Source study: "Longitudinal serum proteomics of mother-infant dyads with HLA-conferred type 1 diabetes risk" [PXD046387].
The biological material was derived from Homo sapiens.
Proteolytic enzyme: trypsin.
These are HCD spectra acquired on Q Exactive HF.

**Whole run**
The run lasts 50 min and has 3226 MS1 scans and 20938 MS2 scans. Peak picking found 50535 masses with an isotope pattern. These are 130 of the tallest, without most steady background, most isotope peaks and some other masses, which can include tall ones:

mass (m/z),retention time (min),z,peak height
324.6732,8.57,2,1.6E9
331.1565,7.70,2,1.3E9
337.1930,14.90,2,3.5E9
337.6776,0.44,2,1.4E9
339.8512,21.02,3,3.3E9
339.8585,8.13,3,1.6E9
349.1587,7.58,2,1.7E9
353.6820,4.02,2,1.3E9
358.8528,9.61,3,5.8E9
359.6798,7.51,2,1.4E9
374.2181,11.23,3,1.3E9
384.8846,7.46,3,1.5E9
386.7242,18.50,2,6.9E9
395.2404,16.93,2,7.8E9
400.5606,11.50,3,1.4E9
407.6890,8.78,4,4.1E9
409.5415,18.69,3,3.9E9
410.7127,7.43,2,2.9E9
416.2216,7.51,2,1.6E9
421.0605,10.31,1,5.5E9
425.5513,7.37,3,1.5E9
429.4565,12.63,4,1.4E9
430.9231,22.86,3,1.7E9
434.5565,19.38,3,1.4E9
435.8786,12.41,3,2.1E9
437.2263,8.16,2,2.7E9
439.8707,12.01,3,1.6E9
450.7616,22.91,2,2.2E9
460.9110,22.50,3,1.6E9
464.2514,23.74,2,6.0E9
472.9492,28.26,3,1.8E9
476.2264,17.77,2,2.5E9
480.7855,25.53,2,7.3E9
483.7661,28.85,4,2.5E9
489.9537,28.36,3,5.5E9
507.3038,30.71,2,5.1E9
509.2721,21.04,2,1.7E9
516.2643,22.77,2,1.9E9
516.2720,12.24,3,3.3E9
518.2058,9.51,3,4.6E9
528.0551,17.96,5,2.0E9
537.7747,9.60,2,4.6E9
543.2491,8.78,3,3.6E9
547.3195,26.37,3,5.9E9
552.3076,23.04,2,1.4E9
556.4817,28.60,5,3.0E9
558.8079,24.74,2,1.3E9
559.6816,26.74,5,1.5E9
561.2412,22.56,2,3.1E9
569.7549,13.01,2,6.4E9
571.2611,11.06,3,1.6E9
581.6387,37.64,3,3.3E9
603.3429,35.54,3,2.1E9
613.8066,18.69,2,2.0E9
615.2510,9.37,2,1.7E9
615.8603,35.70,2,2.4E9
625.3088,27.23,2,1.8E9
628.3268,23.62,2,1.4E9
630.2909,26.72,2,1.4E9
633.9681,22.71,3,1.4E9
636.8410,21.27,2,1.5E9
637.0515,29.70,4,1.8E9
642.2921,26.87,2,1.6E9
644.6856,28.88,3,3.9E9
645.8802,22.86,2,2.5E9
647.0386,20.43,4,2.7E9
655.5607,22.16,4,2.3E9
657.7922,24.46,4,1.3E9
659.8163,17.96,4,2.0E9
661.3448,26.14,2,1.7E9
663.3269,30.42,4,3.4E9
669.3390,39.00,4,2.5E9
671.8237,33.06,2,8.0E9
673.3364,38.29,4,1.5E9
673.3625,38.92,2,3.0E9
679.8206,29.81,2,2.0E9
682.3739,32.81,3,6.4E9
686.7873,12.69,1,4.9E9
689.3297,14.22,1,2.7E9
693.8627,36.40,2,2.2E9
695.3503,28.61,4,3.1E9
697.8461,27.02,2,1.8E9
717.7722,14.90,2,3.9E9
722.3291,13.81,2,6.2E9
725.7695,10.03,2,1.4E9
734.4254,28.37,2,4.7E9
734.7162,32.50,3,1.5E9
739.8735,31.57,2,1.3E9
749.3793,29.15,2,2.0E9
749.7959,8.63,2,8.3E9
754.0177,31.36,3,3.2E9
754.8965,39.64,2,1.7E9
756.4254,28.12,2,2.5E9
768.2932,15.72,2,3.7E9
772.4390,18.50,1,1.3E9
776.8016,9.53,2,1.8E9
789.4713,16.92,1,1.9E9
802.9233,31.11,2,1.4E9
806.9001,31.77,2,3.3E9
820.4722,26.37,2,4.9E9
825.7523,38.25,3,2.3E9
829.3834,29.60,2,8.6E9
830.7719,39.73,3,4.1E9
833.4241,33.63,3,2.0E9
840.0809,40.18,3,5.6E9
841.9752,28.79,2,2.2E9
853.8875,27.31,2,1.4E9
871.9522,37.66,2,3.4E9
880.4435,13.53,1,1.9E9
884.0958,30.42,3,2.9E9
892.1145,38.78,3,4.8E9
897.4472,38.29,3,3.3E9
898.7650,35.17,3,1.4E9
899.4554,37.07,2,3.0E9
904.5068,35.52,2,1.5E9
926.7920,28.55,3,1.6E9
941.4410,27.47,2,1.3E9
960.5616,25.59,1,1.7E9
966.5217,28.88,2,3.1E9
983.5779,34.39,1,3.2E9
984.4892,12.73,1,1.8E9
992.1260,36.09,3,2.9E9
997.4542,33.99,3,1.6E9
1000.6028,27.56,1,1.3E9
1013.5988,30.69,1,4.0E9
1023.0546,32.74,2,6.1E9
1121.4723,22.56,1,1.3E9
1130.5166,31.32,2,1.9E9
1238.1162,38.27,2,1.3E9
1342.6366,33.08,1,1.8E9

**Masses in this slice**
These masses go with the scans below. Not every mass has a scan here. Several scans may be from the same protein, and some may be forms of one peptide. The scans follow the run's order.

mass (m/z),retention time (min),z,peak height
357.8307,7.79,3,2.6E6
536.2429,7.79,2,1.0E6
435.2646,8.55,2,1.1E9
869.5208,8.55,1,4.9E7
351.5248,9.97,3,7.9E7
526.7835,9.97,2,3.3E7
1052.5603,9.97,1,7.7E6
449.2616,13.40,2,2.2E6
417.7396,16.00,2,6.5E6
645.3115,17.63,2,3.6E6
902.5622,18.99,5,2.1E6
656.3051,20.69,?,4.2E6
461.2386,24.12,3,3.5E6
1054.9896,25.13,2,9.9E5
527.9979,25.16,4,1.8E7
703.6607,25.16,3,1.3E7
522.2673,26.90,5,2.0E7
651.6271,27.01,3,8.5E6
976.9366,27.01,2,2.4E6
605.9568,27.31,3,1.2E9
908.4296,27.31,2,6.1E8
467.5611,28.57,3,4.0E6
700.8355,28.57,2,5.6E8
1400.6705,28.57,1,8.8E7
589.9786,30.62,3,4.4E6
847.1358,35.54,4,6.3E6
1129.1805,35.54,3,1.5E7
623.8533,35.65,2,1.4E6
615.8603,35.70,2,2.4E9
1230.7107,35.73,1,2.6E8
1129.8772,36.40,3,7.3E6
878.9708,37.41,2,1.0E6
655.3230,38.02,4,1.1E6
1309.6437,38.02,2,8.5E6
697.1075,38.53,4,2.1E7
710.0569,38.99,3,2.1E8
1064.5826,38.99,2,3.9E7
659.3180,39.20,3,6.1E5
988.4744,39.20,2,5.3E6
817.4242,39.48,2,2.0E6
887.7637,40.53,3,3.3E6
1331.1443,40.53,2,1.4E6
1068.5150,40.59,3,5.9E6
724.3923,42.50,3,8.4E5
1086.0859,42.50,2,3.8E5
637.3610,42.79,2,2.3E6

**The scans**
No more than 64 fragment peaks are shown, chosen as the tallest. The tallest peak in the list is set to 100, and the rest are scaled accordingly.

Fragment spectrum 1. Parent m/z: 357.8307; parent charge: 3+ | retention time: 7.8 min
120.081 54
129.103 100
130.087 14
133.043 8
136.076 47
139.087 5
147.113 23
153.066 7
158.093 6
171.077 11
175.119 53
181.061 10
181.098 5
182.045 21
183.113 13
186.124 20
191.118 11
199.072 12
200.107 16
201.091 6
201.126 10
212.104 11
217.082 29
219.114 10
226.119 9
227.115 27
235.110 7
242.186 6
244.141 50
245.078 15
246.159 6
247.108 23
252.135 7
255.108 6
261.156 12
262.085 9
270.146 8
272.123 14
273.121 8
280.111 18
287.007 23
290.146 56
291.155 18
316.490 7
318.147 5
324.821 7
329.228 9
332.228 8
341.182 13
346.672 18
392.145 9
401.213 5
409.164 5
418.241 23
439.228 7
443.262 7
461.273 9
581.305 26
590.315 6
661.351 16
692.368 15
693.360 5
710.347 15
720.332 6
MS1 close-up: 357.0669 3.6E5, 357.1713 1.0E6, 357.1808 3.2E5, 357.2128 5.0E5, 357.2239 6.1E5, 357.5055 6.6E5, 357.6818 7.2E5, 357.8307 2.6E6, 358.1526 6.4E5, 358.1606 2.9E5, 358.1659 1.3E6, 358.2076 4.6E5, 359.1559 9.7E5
Call: DM[+15.9949]VEYKDR [99%]
Source protein: Afamin (AFM, P43652)
Interpreted peaks: 290.146 y2, 175.119 y1, 136.076 immonium Y, 581.305 y4, 418.241 y3, 346.672 y5-H2O(2+), 291.155 y4(2+), 710.347 y5, 199.072 b2-CH4SO, 273.121 y2-NH3, 158.093 y1-NH3, 401.213 y3-NH3

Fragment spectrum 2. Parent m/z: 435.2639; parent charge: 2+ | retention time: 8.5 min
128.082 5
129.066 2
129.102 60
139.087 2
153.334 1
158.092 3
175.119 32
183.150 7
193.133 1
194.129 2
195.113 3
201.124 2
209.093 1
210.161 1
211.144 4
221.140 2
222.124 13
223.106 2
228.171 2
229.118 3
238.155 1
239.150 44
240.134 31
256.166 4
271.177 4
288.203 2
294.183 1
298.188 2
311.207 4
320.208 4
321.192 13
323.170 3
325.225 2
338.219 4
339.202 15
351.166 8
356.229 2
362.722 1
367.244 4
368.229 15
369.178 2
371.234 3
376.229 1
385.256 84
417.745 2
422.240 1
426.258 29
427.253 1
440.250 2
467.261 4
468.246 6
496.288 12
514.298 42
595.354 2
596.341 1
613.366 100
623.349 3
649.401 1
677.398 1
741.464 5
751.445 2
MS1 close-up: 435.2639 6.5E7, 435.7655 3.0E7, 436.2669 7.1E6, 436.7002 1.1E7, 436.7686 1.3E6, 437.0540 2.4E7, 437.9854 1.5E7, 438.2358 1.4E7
Call: QKVEPLR [99%]
Source protein: Apolipoprotein A-I (APOA1, P02647)
Interpreted peaks: 613.366 y5, 385.256 y3, 239.150 b2-H2O, 514.298 y4, 175.119 y1, 240.134 b2-NH3, 426.258 precursor-H2O(2+), 368.229 y3-NH3, 339.202 b3-NH3, 496.288 y4-H2O, 183.150 PL-CO internal, 468.246 b4-NH3, 741.464 y6, 338.219 b3-H2O, 211.144 PL internal, 271.177 y2-NH3, 467.261 b4-H2O, 367.244 y3-H2O, 158.092 y1-NH3, 371.234 y6(2+), 229.118 VE internal, 595.354 y5-H2O, 288.203 y2, 356.229 b3, 201.124 VE-CO internal, 228.171 KV internal, 677.398 b6-H2O, 362.722 y6-NH3(2+), 596.341 y5-NH3

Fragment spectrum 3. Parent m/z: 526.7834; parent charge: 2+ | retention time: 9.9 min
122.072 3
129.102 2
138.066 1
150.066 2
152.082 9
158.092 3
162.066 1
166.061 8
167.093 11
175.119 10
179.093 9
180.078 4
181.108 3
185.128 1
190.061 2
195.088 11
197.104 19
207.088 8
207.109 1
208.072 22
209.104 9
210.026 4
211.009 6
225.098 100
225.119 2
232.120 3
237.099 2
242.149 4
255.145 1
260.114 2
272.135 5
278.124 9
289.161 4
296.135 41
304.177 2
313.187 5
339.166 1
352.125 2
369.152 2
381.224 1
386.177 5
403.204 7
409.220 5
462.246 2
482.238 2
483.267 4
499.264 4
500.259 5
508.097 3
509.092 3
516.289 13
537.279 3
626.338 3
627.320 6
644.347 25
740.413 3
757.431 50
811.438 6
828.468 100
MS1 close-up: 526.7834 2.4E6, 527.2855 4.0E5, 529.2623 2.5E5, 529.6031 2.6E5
Call: SHALQLNNR [99%]
Source protein: Complement C4-B (C4B, P0C0L5) (or a close relative)
Interpreted peaks: 225.098 b2, 828.468 y7, 757.431 y6, 296.135 b3, 644.347 y5, 197.104 a2, 516.289 y4, 175.119 y1, 209.104 HA internal, 278.124 b3-H2O, 207.088 b2-H2O, 403.204 y3, 811.438 y7-NH3, 627.320 y5-NH3, 272.135 y2-NH3, 386.177 y3-NH3, 313.187 ALQ internal, 409.220 b4, 499.264 y4-NH3, 289.161 y2, 483.267 y8(2+), 242.149 LQ internal, 181.108 HA-CO internal, 537.279 b5, 158.092 y1-NH3, 381.224 a4, 185.128 AL internal

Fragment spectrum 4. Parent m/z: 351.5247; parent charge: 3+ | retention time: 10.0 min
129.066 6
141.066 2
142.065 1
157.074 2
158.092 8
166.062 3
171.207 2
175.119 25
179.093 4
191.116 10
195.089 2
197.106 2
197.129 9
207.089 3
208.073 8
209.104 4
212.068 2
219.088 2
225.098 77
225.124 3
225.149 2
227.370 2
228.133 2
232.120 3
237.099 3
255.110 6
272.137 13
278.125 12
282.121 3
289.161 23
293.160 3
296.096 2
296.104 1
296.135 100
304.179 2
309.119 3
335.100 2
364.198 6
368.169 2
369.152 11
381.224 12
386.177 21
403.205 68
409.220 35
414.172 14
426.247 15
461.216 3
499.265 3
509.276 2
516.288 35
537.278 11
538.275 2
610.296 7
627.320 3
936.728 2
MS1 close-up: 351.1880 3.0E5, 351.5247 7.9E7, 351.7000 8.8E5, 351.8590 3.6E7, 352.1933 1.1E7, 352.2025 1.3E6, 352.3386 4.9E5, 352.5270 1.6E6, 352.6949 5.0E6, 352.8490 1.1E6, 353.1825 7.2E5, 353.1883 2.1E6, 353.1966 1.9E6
The same neutral mass as scan 3, at another charge and at about the same time. The peaks in common include that scan's b2, b3, b4, b5, y1, y2, y3 and y4.
Call: SHALQLNNR [99%]
Source protein: Complement C4-B (C4B, P0C0L5) (or a close relative)
Interpreted peaks: 296.135 b3, 225.098 b2, 403.205 y3, 516.288 y4, 409.220 b4, 175.119 y1, 289.161 y2, 386.177 y3-NH3, 272.137 y2-NH3, 278.125 b3-H2O, 381.224 a4, 537.278 b5, 158.092 y1-NH3, 209.104 HA internal, 627.320 y5-NH3, 499.265 y4-NH3, 207.089 b2-H2O, 228.133 LN internal, 197.106 a2

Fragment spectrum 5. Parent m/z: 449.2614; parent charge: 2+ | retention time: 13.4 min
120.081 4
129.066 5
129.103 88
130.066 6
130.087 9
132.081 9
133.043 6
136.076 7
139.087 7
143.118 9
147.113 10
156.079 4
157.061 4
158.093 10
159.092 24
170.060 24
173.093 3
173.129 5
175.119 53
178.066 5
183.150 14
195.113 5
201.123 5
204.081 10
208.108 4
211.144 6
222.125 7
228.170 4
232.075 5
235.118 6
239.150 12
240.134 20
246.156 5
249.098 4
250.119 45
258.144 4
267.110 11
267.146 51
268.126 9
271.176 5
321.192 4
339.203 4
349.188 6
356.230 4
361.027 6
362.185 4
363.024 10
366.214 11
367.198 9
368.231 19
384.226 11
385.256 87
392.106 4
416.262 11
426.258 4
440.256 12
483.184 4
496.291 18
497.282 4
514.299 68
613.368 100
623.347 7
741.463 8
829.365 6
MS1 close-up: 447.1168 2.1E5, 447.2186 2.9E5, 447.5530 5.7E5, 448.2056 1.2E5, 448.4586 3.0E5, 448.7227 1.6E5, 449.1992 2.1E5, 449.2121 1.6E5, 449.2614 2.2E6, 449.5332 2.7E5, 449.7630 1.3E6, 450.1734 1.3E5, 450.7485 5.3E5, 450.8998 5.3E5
Relative to scan 2, the neutral mass is about 28.00 Da heavier. Shared peaks include scan 2's y1, y3, y4, y5 and y6. Moved by the same mass: scan 2's b3 to 384.226.
Call: [+27.9949]-QKVEPLR [85%]
Source protein: Apolipoprotein A-I (APOA1, P02647)
Interpreted peaks: 613.368 y5, 385.256 y3, 514.299 y4, 175.119 y1, 267.146 b2-H2O, 368.231 y3-NH3, 496.291 y4-H2O, 183.150 PL-CO internal, 440.256 precursor-H2O(2+), 366.214 b3-H2O, 384.226 b3, 158.093 y1-NH3, 268.126 b2-NH3, 367.198 b3-NH3, 741.463 y6, 211.144 PL internal, 271.176 y2-NH3, 129.066 a1, 228.170 KV internal, 157.061 b1, 356.230 a3

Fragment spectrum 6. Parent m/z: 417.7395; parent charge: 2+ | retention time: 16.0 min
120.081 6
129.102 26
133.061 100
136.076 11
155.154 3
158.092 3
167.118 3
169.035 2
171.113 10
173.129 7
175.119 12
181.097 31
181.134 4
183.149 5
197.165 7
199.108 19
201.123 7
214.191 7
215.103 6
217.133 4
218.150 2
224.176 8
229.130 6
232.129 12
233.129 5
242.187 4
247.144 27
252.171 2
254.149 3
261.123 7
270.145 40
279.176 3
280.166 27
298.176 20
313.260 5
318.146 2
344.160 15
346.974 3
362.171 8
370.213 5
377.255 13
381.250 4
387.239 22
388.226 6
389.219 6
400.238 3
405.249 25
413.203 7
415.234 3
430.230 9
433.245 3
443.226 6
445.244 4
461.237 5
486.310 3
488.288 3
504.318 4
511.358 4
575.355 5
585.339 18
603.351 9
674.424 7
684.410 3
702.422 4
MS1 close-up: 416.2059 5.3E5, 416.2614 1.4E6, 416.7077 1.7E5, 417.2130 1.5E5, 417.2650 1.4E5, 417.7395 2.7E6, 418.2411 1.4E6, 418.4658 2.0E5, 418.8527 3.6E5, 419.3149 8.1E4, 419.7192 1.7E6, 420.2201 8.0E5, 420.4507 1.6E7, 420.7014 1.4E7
Call: KLYPEGK [55%]
Source protein: Mediator of RNA polymerase II transcription subunit 23 (MED23, Q9ULK4), if the peptide is right
Interpreted peaks: 129.102 y1-H2O, 405.249 b3, 387.239 b3-H2O, 377.255 a3, 136.076 immonium Y, 430.230 y4, 224.176 b2-H2O, 413.203 y4-NH3, 214.191 a2, 388.226 b3-NH3, 242.187 b2

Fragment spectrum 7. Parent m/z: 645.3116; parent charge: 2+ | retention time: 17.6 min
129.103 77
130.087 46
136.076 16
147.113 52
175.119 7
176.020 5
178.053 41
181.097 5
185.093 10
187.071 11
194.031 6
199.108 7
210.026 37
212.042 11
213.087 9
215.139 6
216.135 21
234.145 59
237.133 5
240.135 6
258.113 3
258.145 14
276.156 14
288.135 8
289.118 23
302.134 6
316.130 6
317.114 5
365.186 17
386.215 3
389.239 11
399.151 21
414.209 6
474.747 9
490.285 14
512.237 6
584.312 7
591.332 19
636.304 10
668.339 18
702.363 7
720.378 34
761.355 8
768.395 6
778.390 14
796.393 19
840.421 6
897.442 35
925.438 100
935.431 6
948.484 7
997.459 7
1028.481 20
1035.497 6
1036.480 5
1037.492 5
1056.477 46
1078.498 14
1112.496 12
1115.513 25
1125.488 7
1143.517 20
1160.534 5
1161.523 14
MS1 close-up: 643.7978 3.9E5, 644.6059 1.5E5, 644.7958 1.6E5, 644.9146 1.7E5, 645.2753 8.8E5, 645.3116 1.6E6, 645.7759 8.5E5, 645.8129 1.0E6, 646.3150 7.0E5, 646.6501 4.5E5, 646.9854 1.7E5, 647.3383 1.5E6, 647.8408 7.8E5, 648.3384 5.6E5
Call: [-18.0106]-ETEGLRQEMSK [70%]
Source protein: Apolipoprotein A-I (APOA1, P02647), if the peptide is right
Interpreted peaks: 925.438 b8, 129.103 y1-H2O, 234.145 y2, 147.113 y1, 130.087 y1-NH3, 1056.477 b9, 897.442 a8, 1115.513 a10, 216.135 y2-H2O, 399.151 b4, 1028.481 a9, 1143.517 b10, 796.393 b7, 668.339 b6, 365.186 y3, 778.390 y6, 187.071 EG internal, 636.304 precursor-H2O(2+), 185.093 a2, 474.747 y8(2+), 213.087 b2, 761.355 y6-NH3, 1125.488 b10-H2O, 948.484 y8, 414.209 RQE internal, 512.237 b5

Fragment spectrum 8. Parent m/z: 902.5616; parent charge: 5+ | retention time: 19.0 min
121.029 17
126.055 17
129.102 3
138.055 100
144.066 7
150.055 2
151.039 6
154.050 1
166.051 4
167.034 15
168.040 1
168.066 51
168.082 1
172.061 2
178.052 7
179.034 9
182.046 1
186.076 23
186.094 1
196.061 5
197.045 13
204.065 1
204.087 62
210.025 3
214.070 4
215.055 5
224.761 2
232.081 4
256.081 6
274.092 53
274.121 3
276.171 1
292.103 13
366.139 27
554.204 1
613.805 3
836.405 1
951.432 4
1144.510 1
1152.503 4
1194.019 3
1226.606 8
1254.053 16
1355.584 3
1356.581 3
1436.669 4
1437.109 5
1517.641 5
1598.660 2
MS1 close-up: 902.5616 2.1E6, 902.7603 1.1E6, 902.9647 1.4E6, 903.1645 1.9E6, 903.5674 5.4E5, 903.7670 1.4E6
Call: unidentified

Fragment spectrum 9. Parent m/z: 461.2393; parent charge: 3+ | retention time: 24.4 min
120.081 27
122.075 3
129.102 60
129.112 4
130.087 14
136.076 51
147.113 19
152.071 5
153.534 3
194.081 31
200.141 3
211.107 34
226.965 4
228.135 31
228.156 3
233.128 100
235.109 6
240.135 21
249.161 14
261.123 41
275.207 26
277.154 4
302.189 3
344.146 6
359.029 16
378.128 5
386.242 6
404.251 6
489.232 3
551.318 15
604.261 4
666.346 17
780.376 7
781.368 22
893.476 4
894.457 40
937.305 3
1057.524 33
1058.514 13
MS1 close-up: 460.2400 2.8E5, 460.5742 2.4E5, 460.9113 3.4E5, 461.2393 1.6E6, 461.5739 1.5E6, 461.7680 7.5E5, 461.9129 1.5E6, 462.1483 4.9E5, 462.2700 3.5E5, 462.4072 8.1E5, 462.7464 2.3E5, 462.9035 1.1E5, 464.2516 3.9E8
Call: VQPYLDDFQ[+0.9840]KK [99%]
Source protein: Apolipoprotein A-I (APOA1, P02647)
Interpreted peaks: 233.128 PY-CO internal, 129.102 y1-H2O, 136.076 immonium Y, 261.123 PY internal, 894.457 y7, 211.107 b2-NH3, 1057.524 y8, 228.135 b2, 120.081 immonium F, 275.207 y2, 781.368 y6, 147.113 y1, 666.346 y5, 551.318 y4, 130.087 y1-NH3, 249.161 YL-CO internal, 386.242 y3-H2O, 344.146 LDD internal, 404.251 y3, 378.128 DDF internal, 277.154 YL internal, 604.261 PYLDD internal, 200.141 a2, 489.232 PYLD internal

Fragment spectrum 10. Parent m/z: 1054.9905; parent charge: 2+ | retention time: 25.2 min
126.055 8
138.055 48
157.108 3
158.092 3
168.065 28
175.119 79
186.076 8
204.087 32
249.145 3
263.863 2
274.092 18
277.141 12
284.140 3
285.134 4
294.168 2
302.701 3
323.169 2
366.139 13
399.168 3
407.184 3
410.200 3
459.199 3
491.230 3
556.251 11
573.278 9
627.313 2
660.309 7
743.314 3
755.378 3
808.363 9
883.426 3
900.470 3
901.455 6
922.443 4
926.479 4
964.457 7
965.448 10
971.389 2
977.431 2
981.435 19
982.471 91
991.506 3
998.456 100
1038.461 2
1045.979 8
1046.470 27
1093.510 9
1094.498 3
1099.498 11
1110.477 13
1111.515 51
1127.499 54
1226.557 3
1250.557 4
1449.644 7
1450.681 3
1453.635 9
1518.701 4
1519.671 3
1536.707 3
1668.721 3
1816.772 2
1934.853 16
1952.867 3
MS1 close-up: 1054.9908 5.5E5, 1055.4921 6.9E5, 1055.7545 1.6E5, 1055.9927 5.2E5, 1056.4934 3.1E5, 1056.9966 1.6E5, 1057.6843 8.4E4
Call: RHFWQQDEPPQSPWDR [99%]
Source protein: Apolipoprotein A-I (APOA1, P02647)
Interpreted peaks: 998.456 b7, 982.471 y8, 175.119 y1, 1127.499 b8, 1111.515 y9, 1046.470 precursor-NH3(2+), 981.435 b7-NH3, 1934.853 b15, 1110.477 b8-NH3, 277.141 b2-NH3, 1099.498 a8, 556.251 y4-NH3, 965.448 y8-NH3, 573.278 y4, 1093.510 y9-H2O, 1045.979 precursor-H2O(2+), 660.309 y5, 964.457 y8-H2O, 285.134 HF internal, 1518.701 b12-H2O, 399.168 PWD internal, 1668.721 y13, 284.140 PW internal, 1519.671 b12-NH3, 883.426 b6, 1952.867 y15, 459.199 y3-NH3, 157.108 y1-H2O, 1536.707 b12, 1094.498 y9-NH3, 410.200 PPQS internal, 755.378 b5, 158.092 y1-NH3, 627.313 b4, 323.169 PPQ internal, 294.168 b2

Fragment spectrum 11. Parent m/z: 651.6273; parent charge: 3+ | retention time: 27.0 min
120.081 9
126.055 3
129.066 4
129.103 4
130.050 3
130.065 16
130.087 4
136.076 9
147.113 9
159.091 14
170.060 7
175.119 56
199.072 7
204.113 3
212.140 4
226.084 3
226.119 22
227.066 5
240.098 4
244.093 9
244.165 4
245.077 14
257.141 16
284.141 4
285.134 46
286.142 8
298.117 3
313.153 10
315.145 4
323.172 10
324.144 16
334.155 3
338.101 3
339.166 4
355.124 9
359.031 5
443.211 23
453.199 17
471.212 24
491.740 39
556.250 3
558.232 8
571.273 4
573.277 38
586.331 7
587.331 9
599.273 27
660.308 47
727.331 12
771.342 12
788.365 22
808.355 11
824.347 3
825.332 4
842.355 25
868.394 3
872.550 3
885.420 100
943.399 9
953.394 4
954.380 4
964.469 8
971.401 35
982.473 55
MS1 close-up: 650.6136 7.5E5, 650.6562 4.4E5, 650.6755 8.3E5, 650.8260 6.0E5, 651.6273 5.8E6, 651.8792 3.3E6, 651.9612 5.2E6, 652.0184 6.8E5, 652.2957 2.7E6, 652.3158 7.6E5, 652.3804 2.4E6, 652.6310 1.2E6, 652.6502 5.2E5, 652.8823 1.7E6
Compared with scan 10, this peptide measures about 156.11 Da lighter. Shared peaks include scan 10's y1, y4, y5 and y8. Shifted by that mass: scan 10's b4 to 471.212 (b3 here), b5 to 599.273 (b4 here), b6 to 727.331 (b5 here), b7 to 842.355 (b6 here), b8 to 971.401 (b7 here).
Call: HFWQQDEPPQSPWDR [99%]
Source protein: Apolipoprotein A-I (APOA1, P02647)
Interpreted peaks: 885.420 y7, 175.119 y1, 982.473 y8, 660.308 y5, 285.134 b2, 491.740 y8(2+), 573.277 y4, 971.401 b7, 599.273 b4, 842.355 b6, 471.212 b3, 443.211 y7(2+), 226.119 PQ internal, 788.365 y6, 453.199 b3-H2O, 257.141 a2, 245.077 DE internal, 159.091 immonium W, 727.331 b5, 771.342 y6-NH3, 323.172 PPQ internal, 313.153 PQS internal, 943.399 a7, 120.081 immonium F, 244.093 QD internal, 964.469 y8-H2O, 558.232 WQQD internal, 227.066 DE-H2O internal, 315.145 WQ internal, 825.332 b6-NH3, 571.273 a4, 953.394 b7-H2O, 954.380 b7-NH3, 284.141 PW internal, 334.155 FW internal, 868.394 y7-NH3, 824.347 b6-H2O, 556.250 y4-NH3

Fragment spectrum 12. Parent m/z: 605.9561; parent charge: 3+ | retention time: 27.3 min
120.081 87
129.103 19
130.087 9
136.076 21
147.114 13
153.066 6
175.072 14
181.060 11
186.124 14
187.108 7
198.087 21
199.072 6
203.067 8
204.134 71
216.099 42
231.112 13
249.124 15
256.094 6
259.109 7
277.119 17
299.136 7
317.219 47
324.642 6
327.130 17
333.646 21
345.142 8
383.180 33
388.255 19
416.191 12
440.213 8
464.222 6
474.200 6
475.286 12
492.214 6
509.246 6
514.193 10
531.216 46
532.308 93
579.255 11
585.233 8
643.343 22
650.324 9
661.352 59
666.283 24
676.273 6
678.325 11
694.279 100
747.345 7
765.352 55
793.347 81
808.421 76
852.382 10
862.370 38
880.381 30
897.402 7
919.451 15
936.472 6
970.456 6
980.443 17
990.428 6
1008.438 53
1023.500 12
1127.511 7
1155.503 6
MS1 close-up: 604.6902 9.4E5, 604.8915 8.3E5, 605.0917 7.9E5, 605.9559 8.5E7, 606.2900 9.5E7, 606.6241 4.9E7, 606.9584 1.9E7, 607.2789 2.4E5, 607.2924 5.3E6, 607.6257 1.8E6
Call: DSGRDYVSQFEGSALGK [99%]
Source protein: Apolipoprotein A-I (APOA1, P02647)
Interpreted peaks: 694.279 b6, 532.308 y6, 120.081 immonium F, 793.347 b7, 808.421 y8, 204.134 y2, 661.352 y7, 765.352 a7, 1008.438 b9, 317.219 y3, 531.216 b5, 216.099 SQ internal, 862.370 b8-H2O, 880.381 b8, 666.283 a6, 643.343 y7-H2O, 198.087 SQ-H2O internal, 136.076 immonium Y, 129.103 y1-H2O, 388.255 y4, 980.443 a9, 277.119 FE internal, 249.124 FE-CO internal, 919.451 y9-NH3, 175.072 a2, 186.124 y2-H2O, 147.114 y1, 475.286 y5, 416.191 b4, 514.193 b5-NH3, 852.382 a8, 130.087 y1-NH3, 203.067 b2, 345.142 EGSA internal, 259.109 FE-H2O internal, 1127.511 a10, 187.108 y2-NH3, 990.428 b9-H2O, 936.472 y9, 1155.503 b10, 676.273 b6-H2O

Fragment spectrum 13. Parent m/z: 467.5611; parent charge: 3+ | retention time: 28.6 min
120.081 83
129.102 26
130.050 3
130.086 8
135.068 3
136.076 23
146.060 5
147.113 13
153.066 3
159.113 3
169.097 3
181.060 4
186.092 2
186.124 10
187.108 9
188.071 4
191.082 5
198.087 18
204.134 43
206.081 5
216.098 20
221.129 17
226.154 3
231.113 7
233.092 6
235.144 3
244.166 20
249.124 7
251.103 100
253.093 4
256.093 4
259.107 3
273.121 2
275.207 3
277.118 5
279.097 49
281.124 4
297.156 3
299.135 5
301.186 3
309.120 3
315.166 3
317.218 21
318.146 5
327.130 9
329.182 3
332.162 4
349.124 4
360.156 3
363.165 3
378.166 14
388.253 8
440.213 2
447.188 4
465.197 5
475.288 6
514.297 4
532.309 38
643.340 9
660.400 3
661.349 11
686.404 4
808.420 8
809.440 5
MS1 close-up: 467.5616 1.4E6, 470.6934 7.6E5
Compared with scan 12, the neutral mass is about 415.18 Da lighter. Shared peaks include scan 12's y1, y2, y3, y4, y5, y6, y7 and y8. Moved by the same mass: scan 12's b6 to 279.097 (b2 here), b7 to 378.166 (b3 here), b8 to 465.197 (b4 here).
Call: DYVSQFEGSALGK [99%]
Source protein: Apolipoprotein A-I (APOA1, P02647)
Interpreted peaks: 251.103 a2, 120.081 immonium F, 279.097 b2, 204.134 y2, 532.309 y6, 129.102 y1-H2O, 136.076 immonium Y, 317.218 y3, 216.098 SQ internal, 198.087 SQ-H2O internal, 378.166 b3, 147.113 y1, 661.349 y7, 186.124 y2-H2O, 643.340 y7-H2O, 187.108 y2-NH3, 388.253 y4, 808.420 y8, 130.086 y1-NH3, 249.124 FE-CO internal, 475.288 y5, 277.118 FE internal, 465.197 b4, 447.188 b4-H2O, 514.297 y6-H2O, 315.166 VSQ internal, 360.156 b3-H2O, 329.182 GSAL internal, 159.113 y3(2+), 297.156 VSQ-H2O internal, 363.165 SQF internal, 259.107 FE-H2O internal

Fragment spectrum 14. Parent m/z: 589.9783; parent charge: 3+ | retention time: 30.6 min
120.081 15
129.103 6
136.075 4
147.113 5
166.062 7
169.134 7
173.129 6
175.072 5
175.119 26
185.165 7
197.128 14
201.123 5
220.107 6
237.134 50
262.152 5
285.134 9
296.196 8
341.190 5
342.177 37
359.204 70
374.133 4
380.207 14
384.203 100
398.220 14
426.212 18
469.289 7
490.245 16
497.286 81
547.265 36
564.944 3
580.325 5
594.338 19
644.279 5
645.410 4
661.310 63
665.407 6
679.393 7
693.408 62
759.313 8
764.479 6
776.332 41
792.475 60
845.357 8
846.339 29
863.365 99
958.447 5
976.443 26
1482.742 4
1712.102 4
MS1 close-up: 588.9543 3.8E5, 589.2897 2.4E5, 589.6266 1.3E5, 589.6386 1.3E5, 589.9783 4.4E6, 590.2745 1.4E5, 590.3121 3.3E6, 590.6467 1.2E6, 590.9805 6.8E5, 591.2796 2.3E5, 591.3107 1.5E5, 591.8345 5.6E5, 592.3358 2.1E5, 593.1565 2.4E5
Call: VHFLPVVISDNGMPSR [99%]
Source protein: Cadherin-5 (CDH5, P33151)
Interpreted peaks: 384.203 b3, 863.365 y8, 497.286 b4, 359.204 y3, 661.310 y6, 693.408 b6, 792.475 b7, 237.134 b2, 776.332 y7, 342.177 y3-NH3, 547.265 y5, 846.339 y8-NH3, 175.119 y1, 976.443 y9, 594.338 b5, 490.245 y4, 120.081 immonium F, 197.128 PV internal, 398.220 HFL internal, 285.134 HF internal, 759.313 y7-NH3, 296.196 PVV internal, 845.357 y8-H2O, 469.289 a4, 169.134 PV-CO internal, 764.479 a7, 173.129 IS-CO internal, 644.279 y6-NH3, 341.190 y3-H2O, 958.447 y9-H2O, 201.123 IS internal, 262.152 y2, 374.133 SDNG internal

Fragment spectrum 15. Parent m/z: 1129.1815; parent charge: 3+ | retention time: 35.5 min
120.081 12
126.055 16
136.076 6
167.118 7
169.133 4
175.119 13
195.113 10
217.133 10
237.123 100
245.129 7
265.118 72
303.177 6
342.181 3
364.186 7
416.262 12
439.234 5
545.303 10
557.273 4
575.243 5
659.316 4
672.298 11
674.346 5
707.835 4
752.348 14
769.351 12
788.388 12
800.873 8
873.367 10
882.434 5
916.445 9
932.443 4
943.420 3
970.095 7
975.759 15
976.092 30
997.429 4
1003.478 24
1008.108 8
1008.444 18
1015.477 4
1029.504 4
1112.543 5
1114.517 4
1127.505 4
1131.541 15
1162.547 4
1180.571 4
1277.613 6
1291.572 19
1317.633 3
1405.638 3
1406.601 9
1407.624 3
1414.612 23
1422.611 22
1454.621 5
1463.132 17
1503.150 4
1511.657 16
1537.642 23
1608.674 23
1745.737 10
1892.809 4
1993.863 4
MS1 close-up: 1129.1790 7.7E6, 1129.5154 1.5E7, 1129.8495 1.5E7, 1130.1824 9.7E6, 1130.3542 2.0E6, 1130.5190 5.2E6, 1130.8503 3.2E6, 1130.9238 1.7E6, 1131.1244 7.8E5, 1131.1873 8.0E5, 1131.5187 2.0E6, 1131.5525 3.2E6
Call: TYVPPPFSQDLFTFHADMC[+57.0215]QSQNEELQR [99%]
Source protein: Afamin (AFM, P43652)
Interpreted peaks: 237.123 a2, 265.118 b2, 1003.478 y8, 1608.674 y13, 1537.642 y12, 1414.612 y23(2+), 1422.611 y11, 1291.572 y10, 1463.132 y24(2+), 1131.541 y9, 175.119 y1, 416.262 y3, 788.388 y6, 120.081 immonium F, 672.298 PPFSQD internal, 545.303 y4, 217.133 PF-CO internal, 1745.737 y14, 195.113 PP internal, 873.367 y14(2+), 916.445 y7, 364.186 b3, 167.118 PP-CO internal, 245.129 PF internal, 136.076 immonium Y, 303.177 y2, 1454.621 y24-NH3(2+), 575.243 PFSQD internal, 674.346 y5, 439.234 PPPF internal, 1127.505 y18(2+), 1114.517 b10-H2O, 557.273 y9-H2O(2+), 1993.863 y16, 1503.150 y25-NH3(2+), 1892.809 y15, 997.429 y16(2+), 342.181 PPF internal

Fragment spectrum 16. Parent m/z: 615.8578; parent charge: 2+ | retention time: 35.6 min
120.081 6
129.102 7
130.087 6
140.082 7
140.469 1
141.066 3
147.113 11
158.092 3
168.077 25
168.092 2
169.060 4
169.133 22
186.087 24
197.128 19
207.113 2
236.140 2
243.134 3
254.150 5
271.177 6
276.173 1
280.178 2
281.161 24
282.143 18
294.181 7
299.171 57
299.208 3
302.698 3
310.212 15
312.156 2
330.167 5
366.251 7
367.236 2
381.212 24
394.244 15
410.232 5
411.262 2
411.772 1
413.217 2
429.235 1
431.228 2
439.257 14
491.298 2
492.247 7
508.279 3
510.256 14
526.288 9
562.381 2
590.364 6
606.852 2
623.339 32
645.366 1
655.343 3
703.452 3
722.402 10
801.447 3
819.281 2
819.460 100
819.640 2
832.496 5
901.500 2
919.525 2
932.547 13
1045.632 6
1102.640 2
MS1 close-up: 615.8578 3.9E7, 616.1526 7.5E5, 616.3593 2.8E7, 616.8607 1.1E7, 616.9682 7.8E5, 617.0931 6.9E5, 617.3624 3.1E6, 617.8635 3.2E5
Call: QGLLPVLESFK [99%]
Source protein: Apolipoprotein A-I (APOA1, P02647)
Interpreted peaks: 819.460 y7, 299.171 b3, 623.339 y5, 168.077 b2-H2O, 381.212 y3, 281.161 b3-H2O, 186.087 b2, 169.133 PV-CO internal, 197.128 PV internal, 282.143 b3-NH3, 310.212 LPV internal, 394.244 b4-H2O, 439.257 PVLE internal, 510.256 y4, 932.547 y8, 147.113 y1, 722.402 y6, 526.288 PVLES internal, 294.181 y2, 129.102 y1-H2O, 492.247 y4-H2O, 590.364 b6-H2O, 271.177 a3, 130.087 y1-NH3, 120.081 immonium F, 1045.632 y9, 330.167 LES internal, 832.496 b8-H2O, 410.232 y7(2+), 169.060 b2-NH3, 243.134 LE internal, 801.447 y7-H2O, 703.452 b7-H2O, 158.092 a2, 919.525 b9-H2O, 606.852 precursor-H2O(2+), 491.298 b5-H2O, 312.156 LES-H2O internal, 1102.640 y10, 429.235 VLES internal, 276.173 y2-H2O

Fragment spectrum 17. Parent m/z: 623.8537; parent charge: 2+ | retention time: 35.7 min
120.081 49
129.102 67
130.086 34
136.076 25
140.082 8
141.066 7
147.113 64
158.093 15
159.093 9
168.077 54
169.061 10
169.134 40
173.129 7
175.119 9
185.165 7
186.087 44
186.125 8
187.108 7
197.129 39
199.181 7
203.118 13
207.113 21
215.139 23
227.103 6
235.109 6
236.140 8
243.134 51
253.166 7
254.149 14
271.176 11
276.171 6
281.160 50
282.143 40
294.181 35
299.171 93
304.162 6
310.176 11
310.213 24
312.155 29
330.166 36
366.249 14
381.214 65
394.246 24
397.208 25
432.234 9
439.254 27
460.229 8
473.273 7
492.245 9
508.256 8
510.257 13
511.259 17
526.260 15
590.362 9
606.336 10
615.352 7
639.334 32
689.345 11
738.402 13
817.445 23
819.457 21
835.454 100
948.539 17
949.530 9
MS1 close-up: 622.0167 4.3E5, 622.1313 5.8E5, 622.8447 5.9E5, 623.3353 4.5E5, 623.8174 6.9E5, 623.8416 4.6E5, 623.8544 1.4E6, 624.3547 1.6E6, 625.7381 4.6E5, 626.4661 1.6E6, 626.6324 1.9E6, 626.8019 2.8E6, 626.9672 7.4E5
Call: unknown

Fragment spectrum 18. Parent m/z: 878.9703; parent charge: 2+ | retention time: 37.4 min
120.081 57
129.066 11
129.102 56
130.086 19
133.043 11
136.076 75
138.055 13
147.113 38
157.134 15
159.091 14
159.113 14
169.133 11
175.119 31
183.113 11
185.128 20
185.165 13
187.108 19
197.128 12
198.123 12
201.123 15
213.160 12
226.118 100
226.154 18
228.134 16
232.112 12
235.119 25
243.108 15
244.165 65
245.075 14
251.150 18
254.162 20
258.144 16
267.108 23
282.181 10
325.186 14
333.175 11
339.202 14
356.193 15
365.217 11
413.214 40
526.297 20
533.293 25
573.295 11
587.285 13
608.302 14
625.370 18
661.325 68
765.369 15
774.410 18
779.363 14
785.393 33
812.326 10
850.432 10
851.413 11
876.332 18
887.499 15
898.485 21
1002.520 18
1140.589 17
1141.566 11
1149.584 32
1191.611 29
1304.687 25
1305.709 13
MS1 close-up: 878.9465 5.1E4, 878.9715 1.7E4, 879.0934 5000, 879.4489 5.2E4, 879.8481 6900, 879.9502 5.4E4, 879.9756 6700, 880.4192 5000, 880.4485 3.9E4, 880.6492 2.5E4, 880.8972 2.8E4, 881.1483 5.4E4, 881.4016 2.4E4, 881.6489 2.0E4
Call: [+43.0058]-IAPQLSTEELVSLGEK [40%]
Source protein: Afamin (AFM, P43652), if the peptide is right
Interpreted peaks: 129.102 a1, 147.113 y1, 1191.611 y11, 533.293 y5, 1304.687 y12, 130.086 y1-NH3, 228.134 b2, 258.144 y2-H2O, 325.186 b3, 333.175 y3

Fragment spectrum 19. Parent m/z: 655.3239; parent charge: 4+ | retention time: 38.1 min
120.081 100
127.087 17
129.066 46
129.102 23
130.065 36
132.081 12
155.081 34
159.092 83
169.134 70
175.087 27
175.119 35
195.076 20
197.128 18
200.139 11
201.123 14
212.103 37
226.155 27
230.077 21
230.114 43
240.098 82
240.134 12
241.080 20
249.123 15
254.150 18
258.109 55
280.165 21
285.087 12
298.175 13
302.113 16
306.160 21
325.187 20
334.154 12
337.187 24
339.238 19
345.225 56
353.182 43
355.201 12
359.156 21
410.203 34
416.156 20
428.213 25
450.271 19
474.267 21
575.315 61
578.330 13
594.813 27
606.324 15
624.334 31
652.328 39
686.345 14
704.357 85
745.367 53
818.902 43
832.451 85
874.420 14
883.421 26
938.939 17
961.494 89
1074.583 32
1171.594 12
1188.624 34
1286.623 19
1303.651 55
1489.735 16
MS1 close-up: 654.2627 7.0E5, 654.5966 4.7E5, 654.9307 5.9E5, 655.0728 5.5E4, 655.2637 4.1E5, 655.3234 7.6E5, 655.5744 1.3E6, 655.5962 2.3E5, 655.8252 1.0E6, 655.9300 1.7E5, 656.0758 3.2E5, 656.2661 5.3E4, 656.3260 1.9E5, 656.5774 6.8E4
Call: EQLGPVTQEFWDNLEKETEGLR [99%]
Source protein: Apolipoprotein A-I (APOA1, P02647)
Interpreted peaks: 120.081 immonium F, 961.494 y8, 704.357 y6, 832.451 y7, 159.092 immonium W, 240.098 b2-H2O, 169.134 PV-CO internal, 575.315 y5, 345.225 y3, 258.109 b2, 1303.651 y11, 745.367 y12(2+), 818.902 y13(2+), 230.114 a2, 353.182 b3-H2O, 652.328 y11(2+), 175.119 y1, 1188.624 y10, 410.203 b4-H2O, 155.081 GP internal, 1074.583 y9, 624.334 b6, 594.813 y10(2+), 883.421 y14(2+), 428.213 b4, 474.267 y4, 280.165 PVT-H2O internal, 359.156 TQE internal, 230.077 DN internal, 306.160 FW-CO internal, 416.156 WDN internal, 241.080 b2-NH3, 1286.623 y11-NH3, 254.150 GPV internal, 197.128 PV internal, 938.939 y15-NH3(2+), 127.087 GP-CO internal, 1489.735 y12, 302.113 WD internal, 606.324 b6-H2O, 874.420 y14-H2O(2+), 686.345 y6-H2O, 201.123 VT internal, 298.175 PVT internal, 334.154 FW internal, 1171.594 y10-NH3

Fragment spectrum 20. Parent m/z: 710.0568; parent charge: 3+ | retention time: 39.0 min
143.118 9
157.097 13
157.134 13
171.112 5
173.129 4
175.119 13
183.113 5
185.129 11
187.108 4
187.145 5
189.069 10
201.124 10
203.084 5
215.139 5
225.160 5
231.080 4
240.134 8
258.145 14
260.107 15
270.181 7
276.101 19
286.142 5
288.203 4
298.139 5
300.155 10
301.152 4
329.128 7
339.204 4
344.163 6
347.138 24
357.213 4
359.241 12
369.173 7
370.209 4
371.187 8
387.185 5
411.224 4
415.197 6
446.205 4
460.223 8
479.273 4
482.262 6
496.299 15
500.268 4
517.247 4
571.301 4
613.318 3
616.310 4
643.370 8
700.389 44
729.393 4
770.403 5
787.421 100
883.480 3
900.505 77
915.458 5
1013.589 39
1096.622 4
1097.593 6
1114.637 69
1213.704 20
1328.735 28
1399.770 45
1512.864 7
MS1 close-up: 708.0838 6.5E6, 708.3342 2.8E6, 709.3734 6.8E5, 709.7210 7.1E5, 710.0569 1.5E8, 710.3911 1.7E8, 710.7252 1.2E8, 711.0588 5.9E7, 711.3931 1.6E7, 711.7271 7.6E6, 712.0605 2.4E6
Call: VGLSGMAIADVTLLSGFHALR [99%]
Source protein: Complement C4-B (C4B, P0C0L5) (or a close relative)
Interpreted peaks: 787.421 y7, 900.505 y8, 1114.637 y10, 1399.770 y13, 700.389 y6, 1013.589 y9, 1328.735 y12, 347.138 SGMA internal, 1213.704 y11, 276.101 SGM internal, 496.299 y4, 260.107 GMA internal, 258.145 GLS internal, 175.119 y1, 157.134 AI-CO internal, 157.097 b2, 359.241 y3, 185.129 AI internal, 300.155 IAD internal, 201.124 LS internal, 189.069 GM internal, 143.118 GL-CO internal, 240.134 GLS-H2O internal, 643.370 y5, 1512.864 y14, 270.181 b3, 171.112 GL internal, 187.145 TL-CO internal, 286.142 ADV internal, 183.113 LS-H2O internal, 387.185 ADVT internal, 915.458 b10, 203.084 MA internal, 215.139 TL internal, 288.203 y2, 173.129 LS-CO internal, 616.310 b7, 1096.622 y10-H2O, 479.273 y4-NH3, 339.204 b4-H2O, 357.213 b4, 729.393 b8, 883.480 y8-NH3

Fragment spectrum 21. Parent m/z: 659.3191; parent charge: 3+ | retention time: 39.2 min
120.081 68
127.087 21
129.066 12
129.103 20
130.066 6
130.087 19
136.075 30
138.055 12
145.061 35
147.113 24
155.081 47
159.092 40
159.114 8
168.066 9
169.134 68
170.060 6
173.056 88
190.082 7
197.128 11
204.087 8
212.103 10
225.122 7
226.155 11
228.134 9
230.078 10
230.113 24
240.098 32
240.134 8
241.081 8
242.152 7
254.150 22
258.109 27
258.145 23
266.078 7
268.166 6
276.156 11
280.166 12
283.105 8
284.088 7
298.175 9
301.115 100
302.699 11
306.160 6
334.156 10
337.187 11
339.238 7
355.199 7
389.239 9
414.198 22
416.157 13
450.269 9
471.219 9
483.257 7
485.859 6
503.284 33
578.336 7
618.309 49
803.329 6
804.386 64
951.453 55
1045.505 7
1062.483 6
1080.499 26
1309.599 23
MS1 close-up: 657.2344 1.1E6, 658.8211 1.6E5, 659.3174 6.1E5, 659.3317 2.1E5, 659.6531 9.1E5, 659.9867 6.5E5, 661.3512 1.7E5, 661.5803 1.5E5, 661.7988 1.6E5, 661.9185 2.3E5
Call: [+43.0058]-EQLGPVTQEFWDNLEK [90%]
Source protein: Apolipoprotein A-I (APOA1, P02647)
Interpreted peaks: 301.115 b2, 173.056 b1, 169.134 PV-CO internal, 120.081 immonium F, 804.386 y6, 951.453 y7, 618.309 y5, 155.081 GP internal, 159.092 immonium W, 145.061 a1, 503.284 y4, 240.098 QE-H2O internal, 258.109 QE internal, 1080.499 y8, 230.113 TQ internal, 147.113 y1, 1309.599 y10, 258.145 y2-H2O, 414.198 b3, 254.150 GPV internal, 127.087 GP-CO internal, 129.103 y1-H2O, 130.087 y1-NH3, 416.157 WDN internal, 280.166 PVT-H2O internal, 197.128 PV internal, 276.156 y2, 230.078 DN internal, 334.156 FW internal, 212.103 TQ-H2O internal, 389.239 y3, 228.134 NL internal, 471.219 b4, 298.175 PVT internal, 283.105 b2-H2O, 284.088 b2-NH3, 355.199 GPVT internal, 242.152 QL internal, 130.066 y2-NH3(2+), 306.160 FW-CO internal, 1062.483 y8-H2O, 268.166 LGP internal

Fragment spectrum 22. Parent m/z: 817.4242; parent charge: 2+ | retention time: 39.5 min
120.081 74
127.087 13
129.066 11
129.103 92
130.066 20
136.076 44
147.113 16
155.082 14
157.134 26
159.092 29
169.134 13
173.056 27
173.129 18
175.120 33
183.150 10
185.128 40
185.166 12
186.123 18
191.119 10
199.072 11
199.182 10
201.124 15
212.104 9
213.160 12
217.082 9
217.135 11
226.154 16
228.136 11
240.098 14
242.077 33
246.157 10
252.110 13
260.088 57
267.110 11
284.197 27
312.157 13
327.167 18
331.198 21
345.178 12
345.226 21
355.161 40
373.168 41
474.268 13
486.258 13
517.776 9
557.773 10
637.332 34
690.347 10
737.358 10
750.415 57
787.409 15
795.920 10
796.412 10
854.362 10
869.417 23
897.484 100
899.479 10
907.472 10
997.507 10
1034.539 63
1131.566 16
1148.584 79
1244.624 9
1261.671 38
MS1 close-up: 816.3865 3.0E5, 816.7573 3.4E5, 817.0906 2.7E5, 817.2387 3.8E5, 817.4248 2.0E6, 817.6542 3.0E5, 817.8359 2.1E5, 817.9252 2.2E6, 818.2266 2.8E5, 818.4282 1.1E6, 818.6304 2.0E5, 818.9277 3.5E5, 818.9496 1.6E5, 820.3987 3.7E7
Call: [+43.0058]-ESLLNHFLYEVAR [90%]
Source protein: Afamin (AFM, P43652)
Interpreted peaks: 897.484 y7, 1148.584 y9, 120.081 immonium F, 1034.539 y8, 750.415 y6, 260.088 b2, 136.076 immonium Y, 373.168 b3, 355.161 b3-H2O, 1261.671 y10, 637.332 y5, 242.077 b2-H2O, 175.120 y1, 173.056 b1, 345.226 y3, 173.129 SL-CO internal, 1131.566 y9-NH3, 201.124 SL internal, 474.268 y4, 486.258 b4, 252.110 NH internal, 345.178 a3, 228.136 LN internal, 737.358 b6, 997.507 b8, 246.157 y2, 517.776 y8(2+)

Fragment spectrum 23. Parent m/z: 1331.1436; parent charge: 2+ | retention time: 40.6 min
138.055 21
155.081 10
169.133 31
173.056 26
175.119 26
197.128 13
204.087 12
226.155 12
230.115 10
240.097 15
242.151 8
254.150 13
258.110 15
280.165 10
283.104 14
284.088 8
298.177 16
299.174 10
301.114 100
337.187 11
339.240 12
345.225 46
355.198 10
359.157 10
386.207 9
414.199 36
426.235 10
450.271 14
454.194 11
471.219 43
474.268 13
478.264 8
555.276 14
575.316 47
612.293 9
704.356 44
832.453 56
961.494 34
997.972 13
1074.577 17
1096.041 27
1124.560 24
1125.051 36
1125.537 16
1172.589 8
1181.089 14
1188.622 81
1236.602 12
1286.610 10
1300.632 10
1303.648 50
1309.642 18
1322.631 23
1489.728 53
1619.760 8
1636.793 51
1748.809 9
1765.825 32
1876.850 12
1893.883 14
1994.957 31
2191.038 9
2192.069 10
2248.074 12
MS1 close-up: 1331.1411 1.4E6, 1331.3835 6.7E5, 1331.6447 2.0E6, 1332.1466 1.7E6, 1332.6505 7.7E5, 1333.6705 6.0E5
Relative to scan 19, the neutral mass is about 43.01 Da heavier. Shared peaks include scan 19's y5, y6, y7, y8, y9, y10, y11 and y12. Shifted by that mass: that scan's b2 to 301.114, b4 to 471.219.
Call: [+43.0058]-EQLGPVTQEFWDNLEKETEGLR [90%]
Source protein: Apolipoprotein A-I (APOA1, P02647)
Interpreted peaks: 301.114 b2, 1188.622 y10, 832.453 y7, 1489.728 y12, 1636.793 y13, 1303.648 y11, 575.316 y5, 345.225 y3, 704.356 y6, 471.219 b4, 414.199 b3, 961.494 y8, 1765.825 y14, 1994.957 y16, 169.133 PV-CO internal, 1096.041 y18(2+), 175.119 y1, 173.056 b1, 1124.560 y19(2+), 1322.631 precursor-NH3(2+), 1074.577 y9, 298.177 PVT internal, 240.097 QE-H2O internal, 258.110 QE internal, 555.276 PVTQE internal, 283.104 b2-H2O, 1181.089 y20(2+), 1893.883 y15, 997.972 y16(2+), 254.150 GPV internal, 474.268 y4, 197.128 PV internal, 1876.850 y15-NH3, 2248.074 y19, 1236.602 y21-NH3(2+), 454.194 b4-NH3, 230.115 TQ internal, 280.165 PVT-H2O internal, 426.235 PVTQ internal, 1286.610 y11-NH3, 359.157 TQE internal, 155.081 GP internal, 355.198 GPVT internal, 1748.809 y14-NH3, 386.207 a3, 1172.589 y20-NH3(2+), 284.088 b2-NH3, 242.151 QL internal, 1619.760 y13-NH3

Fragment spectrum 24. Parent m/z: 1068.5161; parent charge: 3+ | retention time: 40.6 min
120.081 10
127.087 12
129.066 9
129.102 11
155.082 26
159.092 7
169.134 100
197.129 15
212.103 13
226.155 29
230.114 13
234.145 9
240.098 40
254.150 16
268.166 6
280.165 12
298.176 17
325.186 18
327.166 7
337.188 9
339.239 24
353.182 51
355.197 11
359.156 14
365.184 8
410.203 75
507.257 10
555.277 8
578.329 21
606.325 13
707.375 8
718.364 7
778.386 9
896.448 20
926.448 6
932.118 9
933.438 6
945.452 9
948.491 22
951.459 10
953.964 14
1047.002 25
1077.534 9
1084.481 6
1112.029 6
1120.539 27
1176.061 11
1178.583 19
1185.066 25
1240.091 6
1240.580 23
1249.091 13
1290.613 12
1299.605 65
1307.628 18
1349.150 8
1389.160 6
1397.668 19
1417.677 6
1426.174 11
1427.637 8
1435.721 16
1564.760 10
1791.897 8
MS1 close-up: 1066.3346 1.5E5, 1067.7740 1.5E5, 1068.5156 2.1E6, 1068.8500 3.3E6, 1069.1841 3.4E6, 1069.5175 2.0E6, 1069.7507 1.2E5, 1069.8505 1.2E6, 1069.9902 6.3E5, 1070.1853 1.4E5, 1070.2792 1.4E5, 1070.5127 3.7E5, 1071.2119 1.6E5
Call: [-18.0106]-EQLGPVTQEFWDNLEKETEGLRQEMSK [75%]
Source protein: Apolipoprotein A-I (APOA1, P02647), if the peptide is right
Interpreted peaks: 169.134 PV-CO internal, 410.203 b4, 1299.605 y21(2+), 353.182 b3, 240.098 b2, 1120.539 y18(2+), 155.082 GP internal, 1047.002 y17(2+), 1185.066 y19(2+), 1240.580 y20-NH3(2+), 948.491 y8, 578.329 a6, 896.448 y15(2+), 1178.583 y10, 1397.668 y23(2+), 325.186 a3, 1307.628 y11, 298.176 PVT internal, 1435.721 y12, 254.150 GPV internal, 197.129 PV internal, 359.156 TQE internal, 953.964 y16(2+), 1249.091 y20(2+), 230.114 TQ internal, 606.325 b6, 212.103 a2, 280.165 PVT-H2O internal, 1290.613 y11-NH3, 127.087 GP-CO internal, 1426.174 y24(2+), 129.102 y1-H2O, 355.197 GPVT internal, 1176.061 y19-H2O(2+), 1564.760 y13, 120.081 immonium F, 507.257 b5, 1077.534 y9, 234.145 y2, 945.452 y16-NH3(2+), 778.386 y6, 1791.897 y15, 365.184 y3, 1349.150 y22(2+), 555.277 PVTQE internal, 707.375 b7, 718.364 y12(2+), 159.092 immonium W, 1389.160 y23-NH3(2+), 1240.091 y20-H2O(2+), 268.166 LGP internal, 1112.029 y18-NH3(2+), 1417.677 y24-NH3(2+)

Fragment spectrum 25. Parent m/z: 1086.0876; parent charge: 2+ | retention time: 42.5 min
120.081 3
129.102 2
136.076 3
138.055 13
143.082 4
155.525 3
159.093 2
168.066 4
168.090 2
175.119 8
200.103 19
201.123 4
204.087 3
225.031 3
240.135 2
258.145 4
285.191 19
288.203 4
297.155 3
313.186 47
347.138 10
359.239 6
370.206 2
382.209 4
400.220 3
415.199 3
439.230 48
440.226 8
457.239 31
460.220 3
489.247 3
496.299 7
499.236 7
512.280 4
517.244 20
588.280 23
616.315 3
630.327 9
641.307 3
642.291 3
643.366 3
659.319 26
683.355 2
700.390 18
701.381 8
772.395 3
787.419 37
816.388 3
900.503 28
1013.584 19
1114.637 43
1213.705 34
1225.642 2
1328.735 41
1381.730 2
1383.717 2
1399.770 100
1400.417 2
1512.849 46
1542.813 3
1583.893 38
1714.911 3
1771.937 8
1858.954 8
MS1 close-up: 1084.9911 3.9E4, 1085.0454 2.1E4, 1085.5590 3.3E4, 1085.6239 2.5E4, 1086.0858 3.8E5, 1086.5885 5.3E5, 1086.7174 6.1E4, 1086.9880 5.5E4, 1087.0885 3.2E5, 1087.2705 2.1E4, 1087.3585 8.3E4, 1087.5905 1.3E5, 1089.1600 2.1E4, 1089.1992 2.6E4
Compared with scan 20, the neutral mass is about 43.01 Da heavier. Shared peaks include that scan's y7, y8, y9, y10, y11, y12, y13 and y14. Shifted by that mass: scan 20's b2 to 200.103, b3 to 313.186, b4 to 400.220, b7 to 659.319, b8 to 772.395.
Call: [+43.0058]-VGLSGMAIADVTLLSGFHALR [90%]
Source protein: Complement C4-B (C4B, P0C0L5) (or a close relative)
Interpreted peaks: 1399.770 y13, 439.230 b5-H2O, 313.186 b3, 1512.849 y14, 1114.637 y10, 1328.735 y12, 1583.893 y15, 787.419 y7, 1213.705 y11, 457.239 b5, 900.503 y8, 659.319 b7, 588.280 b6, 200.103 b2, 1013.584 y9, 285.191 a3, 700.390 y6, 347.138 SGMA internal, 175.119 y1, 1771.937 y17, 496.299 y4, 359.239 y3, 258.145 GLS internal, 288.203 y2, 143.082 b1, 201.123 LS internal, 382.209 b4-H2O, 772.395 b8, 400.220 b4, 641.307 b7-H2O, 120.081 immonium F, 1714.911 y16, 643.366 y5, 683.355 y6-NH3, 240.135 GLS-H2O internal

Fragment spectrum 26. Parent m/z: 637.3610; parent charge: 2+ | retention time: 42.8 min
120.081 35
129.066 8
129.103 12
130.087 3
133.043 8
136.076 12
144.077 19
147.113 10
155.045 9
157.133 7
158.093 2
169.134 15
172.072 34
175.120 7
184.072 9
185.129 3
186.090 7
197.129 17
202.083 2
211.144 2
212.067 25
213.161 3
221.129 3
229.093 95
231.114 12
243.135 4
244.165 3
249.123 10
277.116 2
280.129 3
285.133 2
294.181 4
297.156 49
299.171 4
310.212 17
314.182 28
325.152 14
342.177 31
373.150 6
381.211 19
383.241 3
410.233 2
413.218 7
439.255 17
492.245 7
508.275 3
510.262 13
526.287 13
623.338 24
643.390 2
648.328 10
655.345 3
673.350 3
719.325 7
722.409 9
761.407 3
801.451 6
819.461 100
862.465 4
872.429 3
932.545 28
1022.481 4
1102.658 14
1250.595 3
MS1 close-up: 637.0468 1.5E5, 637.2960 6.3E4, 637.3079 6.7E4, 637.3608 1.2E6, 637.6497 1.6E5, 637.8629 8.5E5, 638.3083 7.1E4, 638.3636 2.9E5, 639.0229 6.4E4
Against scan 16, this peptide measures about 43.01 Da heavier. Shared peaks include scan 16's y3, y4, y5, y6, y7, y7(2+), y8 and y10. Moved by the same mass: scan 16's b2 to 229.093, b3 to 342.177.
Call: [+43.0058]-QGLLPVLESFK [85%]
Source protein: Apolipoprotein A-I (APOA1, P02647)
Interpreted peaks: 819.461 y7, 229.093 b2, 120.081 immonium F, 172.072 b1, 342.177 b3, 932.545 y8, 314.182 a3, 212.067 b2-NH3, 623.338 y5, 381.211 y3, 144.077 a1, 197.129 PV internal, 439.255 PVLE internal, 310.212 LPV internal, 169.134 PV-CO internal, 325.152 b3-NH3, 1102.658 y10, 526.287 PVLES internal, 510.262 y4, 129.103 y1-H2O, 147.113 y1, 722.409 y6, 492.245 y4-H2O, 801.451 y7-H2O, 243.135 LE internal, 294.181 y2, 130.087 y1-NH3, 213.161 VL internal, 410.233 y7(2+), 211.144 LP internal

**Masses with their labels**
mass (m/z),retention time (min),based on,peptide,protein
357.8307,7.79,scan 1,DM[+15.9949]VEYKDR,AFM
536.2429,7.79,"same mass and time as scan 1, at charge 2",DM[+15.9949]VEYKDR,AFM
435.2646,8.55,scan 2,QKVEPLR,APOA1
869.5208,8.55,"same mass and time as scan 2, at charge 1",QKVEPLR,APOA1
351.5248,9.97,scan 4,SHALQLNNR,C4B (or a close relative)
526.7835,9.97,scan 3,SHALQLNNR,C4B (or a close relative)
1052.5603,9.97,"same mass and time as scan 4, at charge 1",SHALQLNNR,C4B (or a close relative)
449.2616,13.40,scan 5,[+27.9949]-QKVEPLR,APOA1
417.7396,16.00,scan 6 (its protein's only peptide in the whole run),KLYPEGK (uncertain),"MED23, if the peptide is right (rests on one peptide)"
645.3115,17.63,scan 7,[-18.0106]-ETEGLRQEMSK (uncertain),"APOA1, if the peptide is right"
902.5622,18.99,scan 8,unknown,-
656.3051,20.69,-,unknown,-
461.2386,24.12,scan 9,VQPYLDDFQ[+0.9840]KK,APOA1
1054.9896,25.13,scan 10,RHFWQQDEPPQSPWDR,APOA1
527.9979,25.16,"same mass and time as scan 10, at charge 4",RHFWQQDEPPQSPWDR,APOA1
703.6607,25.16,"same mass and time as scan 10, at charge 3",RHFWQQDEPPQSPWDR,APOA1
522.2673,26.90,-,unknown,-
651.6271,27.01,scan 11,HFWQQDEPPQSPWDR,APOA1
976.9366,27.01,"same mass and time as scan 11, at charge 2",HFWQQDEPPQSPWDR,APOA1
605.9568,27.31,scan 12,DSGRDYVSQFEGSALGK,APOA1
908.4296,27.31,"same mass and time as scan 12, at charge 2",DSGRDYVSQFEGSALGK,APOA1
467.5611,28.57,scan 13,DYVSQFEGSALGK,APOA1
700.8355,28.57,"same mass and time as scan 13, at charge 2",DYVSQFEGSALGK,APOA1
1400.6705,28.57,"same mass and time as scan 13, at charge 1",DYVSQFEGSALGK,APOA1
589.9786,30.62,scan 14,VHFLPVVISDNGMPSR,CDH5
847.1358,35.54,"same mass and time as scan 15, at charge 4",TYVPPPFSQDLFTFHADMC[+57.0215]QSQNEELQR,AFM
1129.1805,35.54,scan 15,TYVPPPFSQDLFTFHADMC[+57.0215]QSQNEELQR,AFM
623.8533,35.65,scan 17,unknown,-
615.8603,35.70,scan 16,QGLLPVLESFK,APOA1
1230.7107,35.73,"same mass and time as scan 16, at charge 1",QGLLPVLESFK,APOA1
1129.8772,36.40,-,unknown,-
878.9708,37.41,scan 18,[+43.0058]-IAPQLSTEELVSLGEK (only a guess),"AFM, if the peptide is right"
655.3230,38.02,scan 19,EQLGPVTQEFWDNLEKETEGLR,APOA1
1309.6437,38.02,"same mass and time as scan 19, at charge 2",EQLGPVTQEFWDNLEKETEGLR,APOA1
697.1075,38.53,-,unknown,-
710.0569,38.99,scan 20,VGLSGMAIADVTLLSGFHALR,C4B (or a close relative)
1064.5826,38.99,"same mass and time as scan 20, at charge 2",VGLSGMAIADVTLLSGFHALR,C4B (or a close relative)
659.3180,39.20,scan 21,[+43.0058]-EQLGPVTQEFWDNLEK,APOA1
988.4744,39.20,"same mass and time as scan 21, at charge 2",[+43.0058]-EQLGPVTQEFWDNLEK,APOA1
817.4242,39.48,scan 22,[+43.0058]-ESLLNHFLYEVAR,AFM
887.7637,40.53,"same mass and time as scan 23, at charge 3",[+43.0058]-EQLGPVTQEFWDNLEKETEGLR,APOA1
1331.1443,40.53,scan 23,[+43.0058]-EQLGPVTQEFWDNLEKETEGLR,APOA1
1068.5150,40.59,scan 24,[-18.0106]-EQLGPVTQEFWDNLEKETEGLRQEMSK (uncertain),"APOA1, if the peptide is right"
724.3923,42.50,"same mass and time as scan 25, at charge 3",[+43.0058]-VGLSGMAIADVTLLSGFHALR,C4B (or a close relative)
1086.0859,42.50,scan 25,[+43.0058]-VGLSGMAIADVTLLSGFHALR,C4B (or a close relative)
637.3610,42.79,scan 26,[+43.0058]-QGLLPVLESFK,APOA1

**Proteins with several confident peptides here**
- Scans 1, 15 and 22: 3 peptides of Afamin (AFM, P43652). These scans cover residues 69-76, 156-168 and 518-545 of its 599 residues. Scan 18 may belong here too.
- Scans 2, 5, 9, 10, 11, 12, 13, 16, 19, 21, 23 and 26: 9 peptides of Apolipoprotein A-I (APOA1, P02647). These scans cover residues 19-34, 48-64, 86-107, 121-131, 141-147 and 240-250 of its 267 residues. Scans 7 and 24 may belong here too.
- Scans 3, 4, 20 and 25: 2 peptides of Complement C4-B (C4B, P0C0L5). These scans cover residues 1341-1349 and 1478-1498 of its 1744 residues. Each could also come from a close relative.